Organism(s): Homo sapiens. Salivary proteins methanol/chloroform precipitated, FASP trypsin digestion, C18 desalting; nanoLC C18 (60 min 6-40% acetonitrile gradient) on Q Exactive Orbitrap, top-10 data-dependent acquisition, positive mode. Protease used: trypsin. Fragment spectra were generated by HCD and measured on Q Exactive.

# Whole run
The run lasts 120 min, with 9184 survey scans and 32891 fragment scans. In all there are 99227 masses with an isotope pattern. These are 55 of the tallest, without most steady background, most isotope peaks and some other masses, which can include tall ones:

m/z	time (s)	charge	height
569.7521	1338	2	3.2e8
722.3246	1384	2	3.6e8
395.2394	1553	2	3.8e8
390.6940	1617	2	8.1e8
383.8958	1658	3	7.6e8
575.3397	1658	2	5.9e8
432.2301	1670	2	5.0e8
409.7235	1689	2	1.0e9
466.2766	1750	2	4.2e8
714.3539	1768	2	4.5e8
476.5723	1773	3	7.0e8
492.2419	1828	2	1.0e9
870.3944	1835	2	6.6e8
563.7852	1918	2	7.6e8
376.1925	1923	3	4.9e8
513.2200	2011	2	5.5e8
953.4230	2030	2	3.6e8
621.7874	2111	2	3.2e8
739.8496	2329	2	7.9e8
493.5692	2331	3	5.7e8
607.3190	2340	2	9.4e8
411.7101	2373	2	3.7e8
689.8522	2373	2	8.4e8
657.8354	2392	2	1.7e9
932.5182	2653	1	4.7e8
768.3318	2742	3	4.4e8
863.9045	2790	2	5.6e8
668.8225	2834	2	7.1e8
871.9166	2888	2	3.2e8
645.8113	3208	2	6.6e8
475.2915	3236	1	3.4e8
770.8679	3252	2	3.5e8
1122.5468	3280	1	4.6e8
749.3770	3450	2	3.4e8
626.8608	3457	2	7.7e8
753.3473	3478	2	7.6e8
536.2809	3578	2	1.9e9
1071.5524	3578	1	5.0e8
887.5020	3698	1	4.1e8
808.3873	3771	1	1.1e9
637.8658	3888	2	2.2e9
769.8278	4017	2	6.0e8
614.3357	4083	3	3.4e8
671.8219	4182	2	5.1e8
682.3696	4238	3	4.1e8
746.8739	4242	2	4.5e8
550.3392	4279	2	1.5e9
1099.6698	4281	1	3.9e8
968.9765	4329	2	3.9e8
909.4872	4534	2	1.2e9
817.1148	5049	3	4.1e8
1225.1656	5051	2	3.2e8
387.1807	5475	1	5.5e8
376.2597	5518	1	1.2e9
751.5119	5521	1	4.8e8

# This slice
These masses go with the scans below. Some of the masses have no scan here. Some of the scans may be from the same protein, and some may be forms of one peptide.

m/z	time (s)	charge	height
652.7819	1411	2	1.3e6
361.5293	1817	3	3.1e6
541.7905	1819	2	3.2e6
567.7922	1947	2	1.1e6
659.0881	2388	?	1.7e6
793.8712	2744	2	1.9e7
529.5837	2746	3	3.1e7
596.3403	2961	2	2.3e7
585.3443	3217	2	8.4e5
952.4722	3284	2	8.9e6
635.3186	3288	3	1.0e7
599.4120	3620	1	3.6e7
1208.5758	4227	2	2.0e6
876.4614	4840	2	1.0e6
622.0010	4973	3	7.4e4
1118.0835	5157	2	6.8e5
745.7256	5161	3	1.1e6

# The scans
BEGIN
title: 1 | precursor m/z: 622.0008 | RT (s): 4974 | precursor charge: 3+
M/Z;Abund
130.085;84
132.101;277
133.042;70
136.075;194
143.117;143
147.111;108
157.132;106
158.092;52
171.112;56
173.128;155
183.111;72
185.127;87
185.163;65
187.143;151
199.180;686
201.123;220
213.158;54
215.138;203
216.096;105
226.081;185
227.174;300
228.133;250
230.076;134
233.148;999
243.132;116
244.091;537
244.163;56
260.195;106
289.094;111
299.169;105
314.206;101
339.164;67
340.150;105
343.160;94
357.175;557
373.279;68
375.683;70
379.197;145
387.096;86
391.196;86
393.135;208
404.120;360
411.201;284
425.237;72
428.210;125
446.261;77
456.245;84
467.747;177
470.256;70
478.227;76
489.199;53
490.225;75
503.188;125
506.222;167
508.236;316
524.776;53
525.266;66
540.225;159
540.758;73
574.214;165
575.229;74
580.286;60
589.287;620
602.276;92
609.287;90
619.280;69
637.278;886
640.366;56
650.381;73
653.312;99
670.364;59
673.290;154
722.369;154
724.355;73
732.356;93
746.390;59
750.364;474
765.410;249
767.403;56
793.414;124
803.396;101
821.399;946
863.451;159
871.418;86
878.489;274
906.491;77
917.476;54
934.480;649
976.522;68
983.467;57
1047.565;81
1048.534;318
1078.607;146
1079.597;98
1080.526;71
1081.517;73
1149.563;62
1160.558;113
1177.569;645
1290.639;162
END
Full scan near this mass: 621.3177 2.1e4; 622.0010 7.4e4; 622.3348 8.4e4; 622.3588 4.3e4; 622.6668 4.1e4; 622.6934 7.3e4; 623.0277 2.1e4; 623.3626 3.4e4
Ranking:
* AVC(+57.02)QDVLSLLDNYLIK | 90%
Protein: 14-3-3 protein gamma (YWHAG, P61981)
Identified fragments:
- 130.085: y(1)-NH3
- 133.042: imm C(cam)
- 136.075: imm Y
- 143.117: a(2)
- 147.111: y(1)
- 171.112: b(2)
- 187.143: y(3)^2
- 260.195: y(2)
- 373.279: y(3)
- 650.381: y(5)
- 673.290: b(6)
- 765.410: y(6)
- 878.489: y(7)
- 1078.607: y(9)

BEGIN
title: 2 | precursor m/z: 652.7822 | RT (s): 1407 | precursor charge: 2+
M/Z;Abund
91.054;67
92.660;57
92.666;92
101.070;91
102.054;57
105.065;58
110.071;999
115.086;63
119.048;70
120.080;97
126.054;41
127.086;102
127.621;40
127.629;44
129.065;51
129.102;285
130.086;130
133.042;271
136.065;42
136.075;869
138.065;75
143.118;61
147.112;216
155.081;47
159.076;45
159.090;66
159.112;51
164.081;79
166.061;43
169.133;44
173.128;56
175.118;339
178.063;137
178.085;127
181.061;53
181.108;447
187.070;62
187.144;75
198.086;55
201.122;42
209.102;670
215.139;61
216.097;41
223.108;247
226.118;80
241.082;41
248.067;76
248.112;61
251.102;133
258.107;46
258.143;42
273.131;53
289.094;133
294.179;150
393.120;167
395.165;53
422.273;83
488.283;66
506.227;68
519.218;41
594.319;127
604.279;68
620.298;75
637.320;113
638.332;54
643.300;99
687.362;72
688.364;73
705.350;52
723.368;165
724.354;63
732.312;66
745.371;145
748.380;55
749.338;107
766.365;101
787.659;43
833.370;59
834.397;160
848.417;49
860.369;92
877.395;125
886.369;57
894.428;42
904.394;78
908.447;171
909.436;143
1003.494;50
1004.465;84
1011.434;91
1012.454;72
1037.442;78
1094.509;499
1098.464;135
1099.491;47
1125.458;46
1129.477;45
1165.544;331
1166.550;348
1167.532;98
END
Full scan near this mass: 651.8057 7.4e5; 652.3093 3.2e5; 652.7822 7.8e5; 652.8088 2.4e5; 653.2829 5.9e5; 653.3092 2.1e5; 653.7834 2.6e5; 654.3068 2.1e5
Ranking:
* (+43.01)-YSC(+57.02)QEGDKFK | 35%
* YSC(+57.02)QEGDK(+43.01)FK | 5%
Protein: Protein S100-A2 (S100A2, P29034), if the peptide is right
Identified fragments for the leading candidate:
- 101.070: imm Q
- 102.054: imm E
- 120.080: imm F
- 129.102: y(1)-H2O
- 130.086: y(1)-NH3
- 133.042: imm C(cam)
- 136.075: imm Y
- 147.112: y(1)
- 294.179: y(2)
- 422.273: y(3)
- 506.227: y(8)^2
- 594.319: y(5)
- 705.350: y(6)-H2O
- 723.368: y(6)
- 834.397: y(7)-NH3

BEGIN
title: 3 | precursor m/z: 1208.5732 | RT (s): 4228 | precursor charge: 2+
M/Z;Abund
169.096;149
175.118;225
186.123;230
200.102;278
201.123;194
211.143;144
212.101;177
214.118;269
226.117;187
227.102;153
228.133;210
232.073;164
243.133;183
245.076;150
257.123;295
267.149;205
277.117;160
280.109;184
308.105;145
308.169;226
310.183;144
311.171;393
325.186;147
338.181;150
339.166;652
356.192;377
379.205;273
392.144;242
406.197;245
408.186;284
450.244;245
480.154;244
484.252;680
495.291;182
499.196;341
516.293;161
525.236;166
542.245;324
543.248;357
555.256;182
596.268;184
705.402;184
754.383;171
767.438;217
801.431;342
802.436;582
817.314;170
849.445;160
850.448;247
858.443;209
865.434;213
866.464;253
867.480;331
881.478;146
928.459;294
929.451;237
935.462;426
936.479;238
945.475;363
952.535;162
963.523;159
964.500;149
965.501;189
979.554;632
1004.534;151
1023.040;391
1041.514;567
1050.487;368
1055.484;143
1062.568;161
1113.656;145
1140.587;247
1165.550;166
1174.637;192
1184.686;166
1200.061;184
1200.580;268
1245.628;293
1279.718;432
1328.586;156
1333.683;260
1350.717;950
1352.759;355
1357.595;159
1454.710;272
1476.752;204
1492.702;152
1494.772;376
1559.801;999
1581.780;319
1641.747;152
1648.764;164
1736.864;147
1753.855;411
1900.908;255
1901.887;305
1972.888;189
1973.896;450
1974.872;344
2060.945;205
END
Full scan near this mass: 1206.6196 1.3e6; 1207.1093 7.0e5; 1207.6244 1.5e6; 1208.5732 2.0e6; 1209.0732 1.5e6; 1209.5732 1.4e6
Ranking:
* QAGVC(+57.02)FGDSGSPLVC(+57.02)NGLIHGIAS | 99%
Protein: Neutrophil elastase (ELANE, P08246)
Identified fragments:
- 200.102: b(2)
- 228.133: int AGV
- 257.123: b(3)
- 308.169: int IHG
- 338.181: b(4)-H2O
- 339.166: b(4)-NH3
- 356.192: b(4)
- 379.205: int HGIA
- 480.154: int C(+57.02)FGD
- 484.252: y(5)
- 499.196: b(5)-NH3
- 767.438: y(8)
- 817.314: b(8)-H2O
- 881.478: y(9)
- 1041.514: y(10)
- 1055.484: b(21)-NH3^2
- 1140.587: y(11)
- 1200.061: prec-NH3^2
- 1333.683: y(13)-NH3
- 1350.717: y(13)
- 1357.595: b(14)-H2O
- 1476.752: y(15)-H2O
- 1494.772: y(15)
- 1581.780: y(16)
- 1753.855: y(18)
- 1900.908: y(19)
- 2060.945: y(20)

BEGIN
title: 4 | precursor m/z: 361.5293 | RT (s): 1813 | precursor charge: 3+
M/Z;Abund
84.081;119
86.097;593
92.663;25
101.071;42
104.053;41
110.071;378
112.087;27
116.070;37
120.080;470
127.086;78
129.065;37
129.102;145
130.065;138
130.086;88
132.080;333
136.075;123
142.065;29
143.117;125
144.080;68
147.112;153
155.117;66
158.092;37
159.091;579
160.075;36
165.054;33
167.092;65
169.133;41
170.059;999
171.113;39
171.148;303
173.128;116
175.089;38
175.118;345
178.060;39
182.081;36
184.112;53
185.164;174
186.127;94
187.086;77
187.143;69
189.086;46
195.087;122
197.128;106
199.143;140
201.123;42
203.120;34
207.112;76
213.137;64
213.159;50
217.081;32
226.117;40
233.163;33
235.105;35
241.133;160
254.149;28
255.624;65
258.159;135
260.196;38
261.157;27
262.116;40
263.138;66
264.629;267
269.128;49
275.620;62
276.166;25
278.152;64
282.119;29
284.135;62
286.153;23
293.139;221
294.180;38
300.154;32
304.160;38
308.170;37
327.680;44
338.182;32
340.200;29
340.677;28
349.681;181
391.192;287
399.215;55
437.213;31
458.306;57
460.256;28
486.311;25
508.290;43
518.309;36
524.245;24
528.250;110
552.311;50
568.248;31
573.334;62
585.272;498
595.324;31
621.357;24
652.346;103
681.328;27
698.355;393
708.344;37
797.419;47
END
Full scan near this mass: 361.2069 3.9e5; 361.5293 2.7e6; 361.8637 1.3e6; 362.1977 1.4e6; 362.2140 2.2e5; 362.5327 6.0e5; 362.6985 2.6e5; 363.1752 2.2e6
Ranking:
* WVVLGHSER | 99%
Protein: Triosephosphate isomerase (TPI1, P60174)
Identified fragments:
- 86.097: imm L/I
- 110.071: imm H
- 112.087: imm R-NH3
- 143.117: int LG-CO
- 158.092: y(1)-NH3
- 159.091: imm W
- 167.092: int GH-CO
- 171.113: int LG
- 171.148: int VV-CO
- 175.118: y(1)
- 185.164: int VL-CO
- 189.086: int SE-CO
- 195.087: int GH
- 199.143: int VV
- 213.159: int VL
- 217.081: int SE
- 255.624: y(4)-H2O^2
- 258.159: a(2)
- 264.629: y(4)^2
- 282.119: int GHS
- 284.135: y(5)-H2O^2
- 286.153: b(2)
- 293.139: y(5)^2
- 304.160: y(2)
- 308.170: int LGH
- 340.677: y(6)-H2O^2
- 349.681: y(6)^2
- 391.192: y(3)
- 399.215: y(7)^2
- 528.250: y(4)
- 568.248: y(5)-NH3
- 585.272: y(5)
- 681.328: y(6)-NH3
- 698.355: y(6)
- 797.419: y(7)

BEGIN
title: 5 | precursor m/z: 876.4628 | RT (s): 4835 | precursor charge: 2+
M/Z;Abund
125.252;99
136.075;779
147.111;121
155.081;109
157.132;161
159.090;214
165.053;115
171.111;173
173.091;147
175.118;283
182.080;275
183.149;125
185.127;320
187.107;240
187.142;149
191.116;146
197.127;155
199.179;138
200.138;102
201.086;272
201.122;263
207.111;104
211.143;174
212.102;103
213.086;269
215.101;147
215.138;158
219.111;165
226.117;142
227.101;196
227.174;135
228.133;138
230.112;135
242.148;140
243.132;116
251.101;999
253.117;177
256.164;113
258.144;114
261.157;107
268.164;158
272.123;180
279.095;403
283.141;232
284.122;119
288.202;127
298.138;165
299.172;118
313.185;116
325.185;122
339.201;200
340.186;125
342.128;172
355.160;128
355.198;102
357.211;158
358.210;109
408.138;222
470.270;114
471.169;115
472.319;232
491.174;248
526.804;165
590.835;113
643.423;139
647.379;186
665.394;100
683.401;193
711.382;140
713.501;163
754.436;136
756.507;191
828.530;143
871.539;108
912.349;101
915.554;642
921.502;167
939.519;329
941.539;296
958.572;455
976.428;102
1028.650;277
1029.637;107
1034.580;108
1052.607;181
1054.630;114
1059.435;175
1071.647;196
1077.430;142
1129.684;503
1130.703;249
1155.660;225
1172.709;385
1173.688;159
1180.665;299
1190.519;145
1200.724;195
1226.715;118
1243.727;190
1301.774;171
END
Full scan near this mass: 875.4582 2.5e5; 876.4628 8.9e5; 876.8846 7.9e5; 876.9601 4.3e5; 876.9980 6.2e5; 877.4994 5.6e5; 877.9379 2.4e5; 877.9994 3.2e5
Ranking:
* DYETATLSDIK(+43.01)ALIR | 90%
Protein: Alpha-actinin-4 (ACTN4, O43707)
Identified fragments:
- 136.075: imm Y
- 175.118: y(1)
- 251.101: a(2)
- 279.095: b(2)
- 288.202: y(2)
- 408.138: b(3)
- 472.319: y(4)
- 491.174: b(4)-H2O
- 643.423: y(5)
- 756.507: y(6)
- 871.539: y(7)
- 941.539: y(8)-NH3
- 958.572: y(8)
- 1054.630: y(9)-NH3
- 1071.647: y(9)
- 1155.660: y(10)-NH3
- 1172.709: y(10)
- 1226.715: y(11)-NH3
- 1243.727: y(11)

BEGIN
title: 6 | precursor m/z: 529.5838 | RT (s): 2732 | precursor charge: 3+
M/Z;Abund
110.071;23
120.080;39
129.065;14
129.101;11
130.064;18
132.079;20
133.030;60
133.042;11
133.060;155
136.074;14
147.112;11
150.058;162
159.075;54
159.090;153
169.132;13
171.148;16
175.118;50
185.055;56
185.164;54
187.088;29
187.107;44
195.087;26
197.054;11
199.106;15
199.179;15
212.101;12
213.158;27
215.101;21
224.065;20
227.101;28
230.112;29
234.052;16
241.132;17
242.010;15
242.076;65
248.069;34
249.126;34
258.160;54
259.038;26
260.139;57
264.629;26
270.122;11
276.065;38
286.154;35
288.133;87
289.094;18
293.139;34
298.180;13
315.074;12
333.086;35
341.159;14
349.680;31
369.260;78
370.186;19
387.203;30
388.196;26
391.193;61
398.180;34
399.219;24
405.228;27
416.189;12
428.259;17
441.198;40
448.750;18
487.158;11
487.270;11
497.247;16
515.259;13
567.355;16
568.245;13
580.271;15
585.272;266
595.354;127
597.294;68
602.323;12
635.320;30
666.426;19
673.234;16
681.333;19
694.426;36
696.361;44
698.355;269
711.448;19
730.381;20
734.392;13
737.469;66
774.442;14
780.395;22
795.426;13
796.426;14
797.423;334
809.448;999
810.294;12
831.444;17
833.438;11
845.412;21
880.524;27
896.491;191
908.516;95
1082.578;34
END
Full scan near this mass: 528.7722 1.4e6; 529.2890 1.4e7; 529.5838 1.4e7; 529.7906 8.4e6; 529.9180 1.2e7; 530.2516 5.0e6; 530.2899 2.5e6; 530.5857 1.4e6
Compared with scan 4, the neutral mass is about 504.16 Da heavier. Shared peaks include scan 4's y(3), y(4)^2, y(5), y(5)^2, y(6), y(6)^2, y(7) and y(7)^2.
Ranking:
* DC(+57.02)GATWVVLGHSER | 99%
Protein: Triosephosphate isomerase (TPI1, P60174)
Identified fragments:
- 110.071: imm H
- 133.042: imm C(cam)
- 159.090: imm W
- 175.118: y(1)
- 212.101: int GAT-H2O
- 230.112: int GAT
- 248.069: a(2)
- 264.629: y(4)^2
- 276.065: b(2)
- 289.094: int C(+57.02)GA
- 293.139: y(5)^2
- 315.074: b(3)-H2O
- 333.086: b(3)
- 349.680: y(6)^2
- 387.203: int TWV
- 391.193: y(3)
- 399.219: y(7)^2
- 416.189: int GATW
- 448.750: y(8)^2
- 487.158: b(5)-H2O
- 568.245: y(5)-NH3
- 585.272: y(5)
- 673.234: b(6)-H2O
- 681.333: y(6)-NH3
- 698.355: y(6)
- 780.395: y(7)-NH3
- 797.423: y(7)
- 896.491: y(8)
- 1082.578: y(9)

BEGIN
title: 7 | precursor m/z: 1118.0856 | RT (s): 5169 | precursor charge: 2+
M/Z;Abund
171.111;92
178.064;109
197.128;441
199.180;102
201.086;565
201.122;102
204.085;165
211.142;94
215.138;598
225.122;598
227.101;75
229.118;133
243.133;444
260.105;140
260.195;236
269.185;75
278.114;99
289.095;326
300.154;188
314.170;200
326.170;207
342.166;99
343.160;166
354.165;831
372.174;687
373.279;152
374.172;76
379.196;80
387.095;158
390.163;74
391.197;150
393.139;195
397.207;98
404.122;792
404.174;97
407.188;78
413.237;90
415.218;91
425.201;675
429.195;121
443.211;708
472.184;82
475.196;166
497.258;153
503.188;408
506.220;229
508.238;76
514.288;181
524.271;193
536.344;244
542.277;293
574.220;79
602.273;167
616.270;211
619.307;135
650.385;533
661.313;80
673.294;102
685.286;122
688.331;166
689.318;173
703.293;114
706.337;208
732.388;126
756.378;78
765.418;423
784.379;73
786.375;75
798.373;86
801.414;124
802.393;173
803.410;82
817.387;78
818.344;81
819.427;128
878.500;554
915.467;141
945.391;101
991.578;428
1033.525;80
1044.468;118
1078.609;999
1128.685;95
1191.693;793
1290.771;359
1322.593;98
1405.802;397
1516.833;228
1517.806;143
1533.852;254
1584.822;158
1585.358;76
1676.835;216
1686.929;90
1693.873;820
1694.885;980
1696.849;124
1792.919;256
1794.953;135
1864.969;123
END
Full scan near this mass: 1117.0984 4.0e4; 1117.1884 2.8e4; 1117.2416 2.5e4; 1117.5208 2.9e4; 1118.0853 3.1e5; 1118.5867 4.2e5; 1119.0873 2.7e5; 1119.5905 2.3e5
Compared with scan 1, the neutral mass is about 371.18 Da heavier. Recurring here: that scan's y(2), y(3), y(5), y(6), y(7) and y(9). Moved by the same mass: that scan's b(2) to 542.277 (b(5) here), b(6) to 1044.468 (b(9) here).
Ranking:
* ELEAVC(+57.02)QDVLSLLDNYLIK | 99%
Protein: 14-3-3 protein gamma (YWHAG, P61981)
Identified fragments:
- 171.111: int AV
- 201.086: int EA
- 201.122: int LS
- 215.138: a(2)
- 225.122: b(2)-H2O
- 229.118: int LD
- 243.133: b(2)
- 260.105: int VC(+57.02)
- 260.195: y(2)
- 278.114: int NY
- 289.095: int C(+57.02)Q
- 300.154: int EAV
- 314.170: int LEA
- 343.160: int QDV
- 354.165: b(3)-H2O
- 372.174: b(3)
- 373.279: y(3)
- 391.197: int NYL
- 393.139: int DNY
- 404.122: int C(+57.02)QD
- 413.237: int LEAV
- 415.218: a(4)
- 425.201: b(4)-H2O
- 443.211: b(4)
- 503.188: int VC(+57.02)QD
- 506.220: int LDNY
- 514.288: a(5)
- 524.271: b(5)-H2O
- 536.344: y(4)
- 542.277: b(5)
- 650.385: y(5)
- 765.418: y(6)
- 878.500: y(7)
- 945.391: b(8)
- 991.578: y(8)
- 1044.468: b(9)
- 1078.609: y(9)
- 1191.693: y(10)
- 1290.771: y(11)
- 1405.802: y(12)
- 1516.833: y(13)-NH3
- 1533.852: y(13)
- 1676.835: y(14)-NH3
- 1693.873: y(14)
- 1694.885: y(14) iso1
- 1792.919: y(15)

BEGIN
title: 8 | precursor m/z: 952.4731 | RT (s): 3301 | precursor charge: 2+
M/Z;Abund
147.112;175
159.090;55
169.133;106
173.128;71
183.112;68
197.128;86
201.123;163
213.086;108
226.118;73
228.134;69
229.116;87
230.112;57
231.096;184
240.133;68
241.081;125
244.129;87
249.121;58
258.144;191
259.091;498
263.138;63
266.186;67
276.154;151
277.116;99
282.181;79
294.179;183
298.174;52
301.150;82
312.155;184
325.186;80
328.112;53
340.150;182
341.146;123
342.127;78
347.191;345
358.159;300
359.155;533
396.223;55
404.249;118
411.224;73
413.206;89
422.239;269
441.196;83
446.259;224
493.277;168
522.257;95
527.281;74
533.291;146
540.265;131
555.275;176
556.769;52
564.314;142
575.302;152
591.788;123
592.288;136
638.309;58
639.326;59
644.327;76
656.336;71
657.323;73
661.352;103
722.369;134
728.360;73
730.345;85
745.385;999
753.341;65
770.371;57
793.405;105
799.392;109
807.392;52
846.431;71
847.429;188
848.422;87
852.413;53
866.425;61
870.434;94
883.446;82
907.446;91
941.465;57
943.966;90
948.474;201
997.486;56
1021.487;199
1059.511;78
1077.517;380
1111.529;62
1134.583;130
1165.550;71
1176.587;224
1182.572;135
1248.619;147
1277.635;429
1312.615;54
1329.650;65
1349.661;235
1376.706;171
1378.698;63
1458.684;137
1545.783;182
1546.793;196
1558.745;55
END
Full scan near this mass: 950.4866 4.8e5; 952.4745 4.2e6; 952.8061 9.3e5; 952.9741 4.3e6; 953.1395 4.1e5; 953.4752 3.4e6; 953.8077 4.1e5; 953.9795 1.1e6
Ranking:
* KDDPVTNLNNAFEVAEK | 99%
Protein: Alpha-actinin-4 (ACTN4, O43707)
Identified fragments:
- 147.112: y(1)
- 226.118: b(2)-H2O
- 244.129: b(2)
- 258.144: y(2)-H2O
- 276.154: y(2)
- 298.174: int PVT
- 312.155: int DPV
- 328.112: int DDP
- 341.146: b(3)-H2O
- 342.127: b(3)-NH3
- 347.191: y(3)
- 359.155: b(3)
- 446.259: y(4)
- 527.281: a(5)
- 555.275: b(5)
- 575.302: y(5)
- 591.788: b(11)^2
- 592.288: b(11)^2 iso1
- 638.309: b(6)-H2O
- 722.369: y(6)
- 753.341: b(7)-NH3
- 770.371: b(7)
- 793.405: y(7)
- 866.425: b(8)-NH3
- 883.446: b(8)
- 907.446: y(8)
- 943.966: prec-NH3^2
- 997.486: b(9)
- 1021.487: y(9)
- 1111.529: b(10)
- 1134.583: y(10)
- 1165.550: b(11)-NH3
- 1182.572: b(11)
- 1248.619: y(11)
- 1312.615: b(12)-NH3
- 1329.650: b(12)
- 1349.661: y(12)
- 1458.684: b(13)
- 1545.783: y(14)
- 1546.793: y(14) iso1

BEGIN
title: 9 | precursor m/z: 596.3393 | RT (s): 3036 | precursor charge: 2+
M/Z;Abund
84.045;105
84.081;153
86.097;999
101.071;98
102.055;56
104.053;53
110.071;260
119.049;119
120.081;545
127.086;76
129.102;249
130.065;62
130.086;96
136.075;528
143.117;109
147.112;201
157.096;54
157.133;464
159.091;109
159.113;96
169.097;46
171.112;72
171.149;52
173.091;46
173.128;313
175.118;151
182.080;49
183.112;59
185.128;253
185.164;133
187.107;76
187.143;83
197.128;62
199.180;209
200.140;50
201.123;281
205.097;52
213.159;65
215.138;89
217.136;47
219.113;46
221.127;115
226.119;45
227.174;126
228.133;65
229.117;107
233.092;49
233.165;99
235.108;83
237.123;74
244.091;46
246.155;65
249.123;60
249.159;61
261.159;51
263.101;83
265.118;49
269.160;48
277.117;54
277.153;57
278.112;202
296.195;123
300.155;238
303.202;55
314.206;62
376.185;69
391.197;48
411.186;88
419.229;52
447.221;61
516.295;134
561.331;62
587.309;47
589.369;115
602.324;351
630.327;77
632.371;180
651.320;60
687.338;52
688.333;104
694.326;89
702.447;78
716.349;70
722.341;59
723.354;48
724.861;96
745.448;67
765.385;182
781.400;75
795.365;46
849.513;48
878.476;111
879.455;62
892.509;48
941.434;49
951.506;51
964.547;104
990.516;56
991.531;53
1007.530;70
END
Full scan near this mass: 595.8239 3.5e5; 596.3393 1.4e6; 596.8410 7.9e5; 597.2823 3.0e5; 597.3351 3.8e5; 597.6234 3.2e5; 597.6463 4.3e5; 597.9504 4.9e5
Ranking:
* ALDFIASK(+43.01)GVK | 75%
* LSILYPATTGR | 5%
Protein: Alpha-actinin-4 (ACTN4, O43707) (or a close relative), if the peptide is right
Identified fragments for the leading candidate:
- 84.081: imm K-NH3
- 86.097: imm L/I
- 120.081: imm F
- 129.102: y(1)-H2O
- 130.086: y(1)-NH3
- 147.112: y(1)
- 157.133: a(2)
- 185.128: b(2)
- 300.155: b(3)
- 303.202: y(3)
- 376.185: int LDF
- 419.229: a(4)
- 447.221: b(4)
- 561.331: y(5)
- 632.371: y(6)
- 745.448: y(7)
- 990.516: y(9)-NH3

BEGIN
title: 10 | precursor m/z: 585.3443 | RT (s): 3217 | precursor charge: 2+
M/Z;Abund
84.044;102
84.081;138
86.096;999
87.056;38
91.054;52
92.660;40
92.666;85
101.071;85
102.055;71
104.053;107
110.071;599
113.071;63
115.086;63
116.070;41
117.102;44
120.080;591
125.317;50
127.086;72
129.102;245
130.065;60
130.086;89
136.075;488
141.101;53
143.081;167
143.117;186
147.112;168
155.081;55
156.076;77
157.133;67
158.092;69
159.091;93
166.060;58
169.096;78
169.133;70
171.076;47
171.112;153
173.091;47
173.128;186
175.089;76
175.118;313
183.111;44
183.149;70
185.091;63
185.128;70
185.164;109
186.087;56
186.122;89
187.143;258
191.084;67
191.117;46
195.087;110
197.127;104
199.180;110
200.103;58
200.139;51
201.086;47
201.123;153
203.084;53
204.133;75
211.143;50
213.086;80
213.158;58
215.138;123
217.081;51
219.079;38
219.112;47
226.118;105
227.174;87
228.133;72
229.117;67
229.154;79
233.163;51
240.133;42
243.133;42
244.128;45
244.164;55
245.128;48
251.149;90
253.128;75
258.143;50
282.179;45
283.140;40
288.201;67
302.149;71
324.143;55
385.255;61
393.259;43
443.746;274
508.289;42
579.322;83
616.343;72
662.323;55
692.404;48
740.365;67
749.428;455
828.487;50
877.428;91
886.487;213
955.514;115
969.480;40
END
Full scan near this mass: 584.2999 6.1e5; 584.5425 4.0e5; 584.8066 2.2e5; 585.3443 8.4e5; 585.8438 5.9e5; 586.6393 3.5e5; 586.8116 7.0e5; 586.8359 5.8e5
Ranking:
* GLIHGIASFVR | 99%
Protein: Neutrophil elastase (ELANE, P08246)
Identified fragments:
- 86.096: imm L/I
- 110.071: imm H
- 120.080: imm F
- 143.117: a(2)
- 158.092: y(1)-NH3
- 171.112: b(2)
- 175.118: y(1)
- 443.746: y(8)^2
- 508.289: y(4)
- 579.322: y(5)
- 692.404: y(6)
- 749.428: b(8)
- 886.487: y(8)

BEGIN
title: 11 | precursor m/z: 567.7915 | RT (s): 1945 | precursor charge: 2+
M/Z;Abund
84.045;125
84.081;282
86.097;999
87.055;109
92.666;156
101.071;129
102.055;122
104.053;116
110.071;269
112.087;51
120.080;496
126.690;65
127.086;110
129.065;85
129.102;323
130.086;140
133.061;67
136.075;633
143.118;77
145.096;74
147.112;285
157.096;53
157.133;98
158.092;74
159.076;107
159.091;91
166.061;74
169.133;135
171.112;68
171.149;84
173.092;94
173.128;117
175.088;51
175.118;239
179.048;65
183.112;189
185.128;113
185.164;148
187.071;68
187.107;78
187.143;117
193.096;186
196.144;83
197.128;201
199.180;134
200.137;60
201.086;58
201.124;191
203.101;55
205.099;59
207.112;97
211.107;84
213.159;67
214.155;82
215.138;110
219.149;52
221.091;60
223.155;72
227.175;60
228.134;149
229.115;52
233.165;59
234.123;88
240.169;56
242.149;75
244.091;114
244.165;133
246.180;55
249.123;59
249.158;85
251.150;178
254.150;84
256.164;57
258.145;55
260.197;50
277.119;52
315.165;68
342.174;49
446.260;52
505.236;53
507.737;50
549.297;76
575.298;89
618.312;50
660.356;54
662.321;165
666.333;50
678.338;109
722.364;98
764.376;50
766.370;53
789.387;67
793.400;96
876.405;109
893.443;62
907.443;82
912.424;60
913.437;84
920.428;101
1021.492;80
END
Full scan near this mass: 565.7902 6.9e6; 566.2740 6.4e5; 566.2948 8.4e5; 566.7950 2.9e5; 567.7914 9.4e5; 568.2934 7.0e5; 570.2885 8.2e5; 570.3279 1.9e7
Against scan 8, the neutral mass is about 769.36 Da lighter. Shared peaks include scan 8's y(1), y(4), y(5), y(6), y(7), y(8) and y(9). Moved by the same mass: scan 8's b(10) to 342.174 (b(3) here).
Ranking:
* LNNAFEVAEK | 95%
Protein: Alpha-actinin-4 (ACTN4, O43707)
Identified fragments:
- 84.045: imm E-H2O
- 84.081: imm K-NH3
- 86.097: imm L/I
- 87.055: imm N
- 102.055: imm E
- 120.080: imm F
- 129.102: y(1)-H2O
- 130.086: y(1)-NH3
- 147.112: y(1)
- 200.137: a(2)
- 211.107: b(2)-NH3
- 228.134: b(2)
- 258.145: y(2)-H2O
- 342.174: b(3)
- 446.260: y(4)
- 575.298: y(5)
- 722.364: y(6)
- 793.400: y(7)
- 907.443: y(8)
- 1021.492: y(9)

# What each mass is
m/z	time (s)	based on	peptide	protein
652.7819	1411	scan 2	(+43.01)-YSC(+57.02)QEGDKFK (only a guess)	S100A2, if the peptide is right
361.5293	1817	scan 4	WVVLGHSER	TPI1
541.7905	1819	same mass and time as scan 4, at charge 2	WVVLGHSER	TPI1
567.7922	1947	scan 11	LNNAFEVAEK	ACTN4
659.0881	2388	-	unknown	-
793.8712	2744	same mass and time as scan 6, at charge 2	DC(+57.02)GATWVVLGHSER	TPI1
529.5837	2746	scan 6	DC(+57.02)GATWVVLGHSER	TPI1
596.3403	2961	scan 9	ALDFIASK(+43.01)GVK (uncertain)	ACTN4 (or a close relative), if the peptide is right
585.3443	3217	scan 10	GLIHGIASFVR	ELANE
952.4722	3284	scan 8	KDDPVTNLNNAFEVAEK	ACTN4
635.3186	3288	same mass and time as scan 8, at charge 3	KDDPVTNLNNAFEVAEK	ACTN4
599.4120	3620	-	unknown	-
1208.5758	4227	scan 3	QAGVC(+57.02)FGDSGSPLVC(+57.02)NGLIHGIAS	ELANE
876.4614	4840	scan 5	DYETATLSDIK(+43.01)ALIR	ACTN4
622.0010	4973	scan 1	AVC(+57.02)QDVLSLLDNYLIK	YWHAG
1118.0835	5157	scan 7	ELEAVC(+57.02)QDVLSLLDNYLIK	YWHAG
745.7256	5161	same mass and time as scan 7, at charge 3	ELEAVC(+57.02)QDVLSLLDNYLIK	YWHAG

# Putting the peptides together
- Scans 1 and 7: 2 peptides of 14-3-3 protein gamma (YWHAG, P61981). These scans cover residues 92-110 of its 247 residues.
- Scans 3 and 10: 2 peptides of Neutrophil elastase (ELANE, P08246). These scans cover residues 194-220 of its 267 residues.
- Scans 4 and 6: 2 peptides of Triosephosphate isomerase (TPI1, P60174). These scans cover residues 86-99 of its 249 residues.
- Scans 5, 8 and 11: 3 peptides of Alpha-actinin-4 (ACTN4, O43707). These scans cover residues 217-233 and 440-454 of its 911 residues. Scan 9 may belong here too.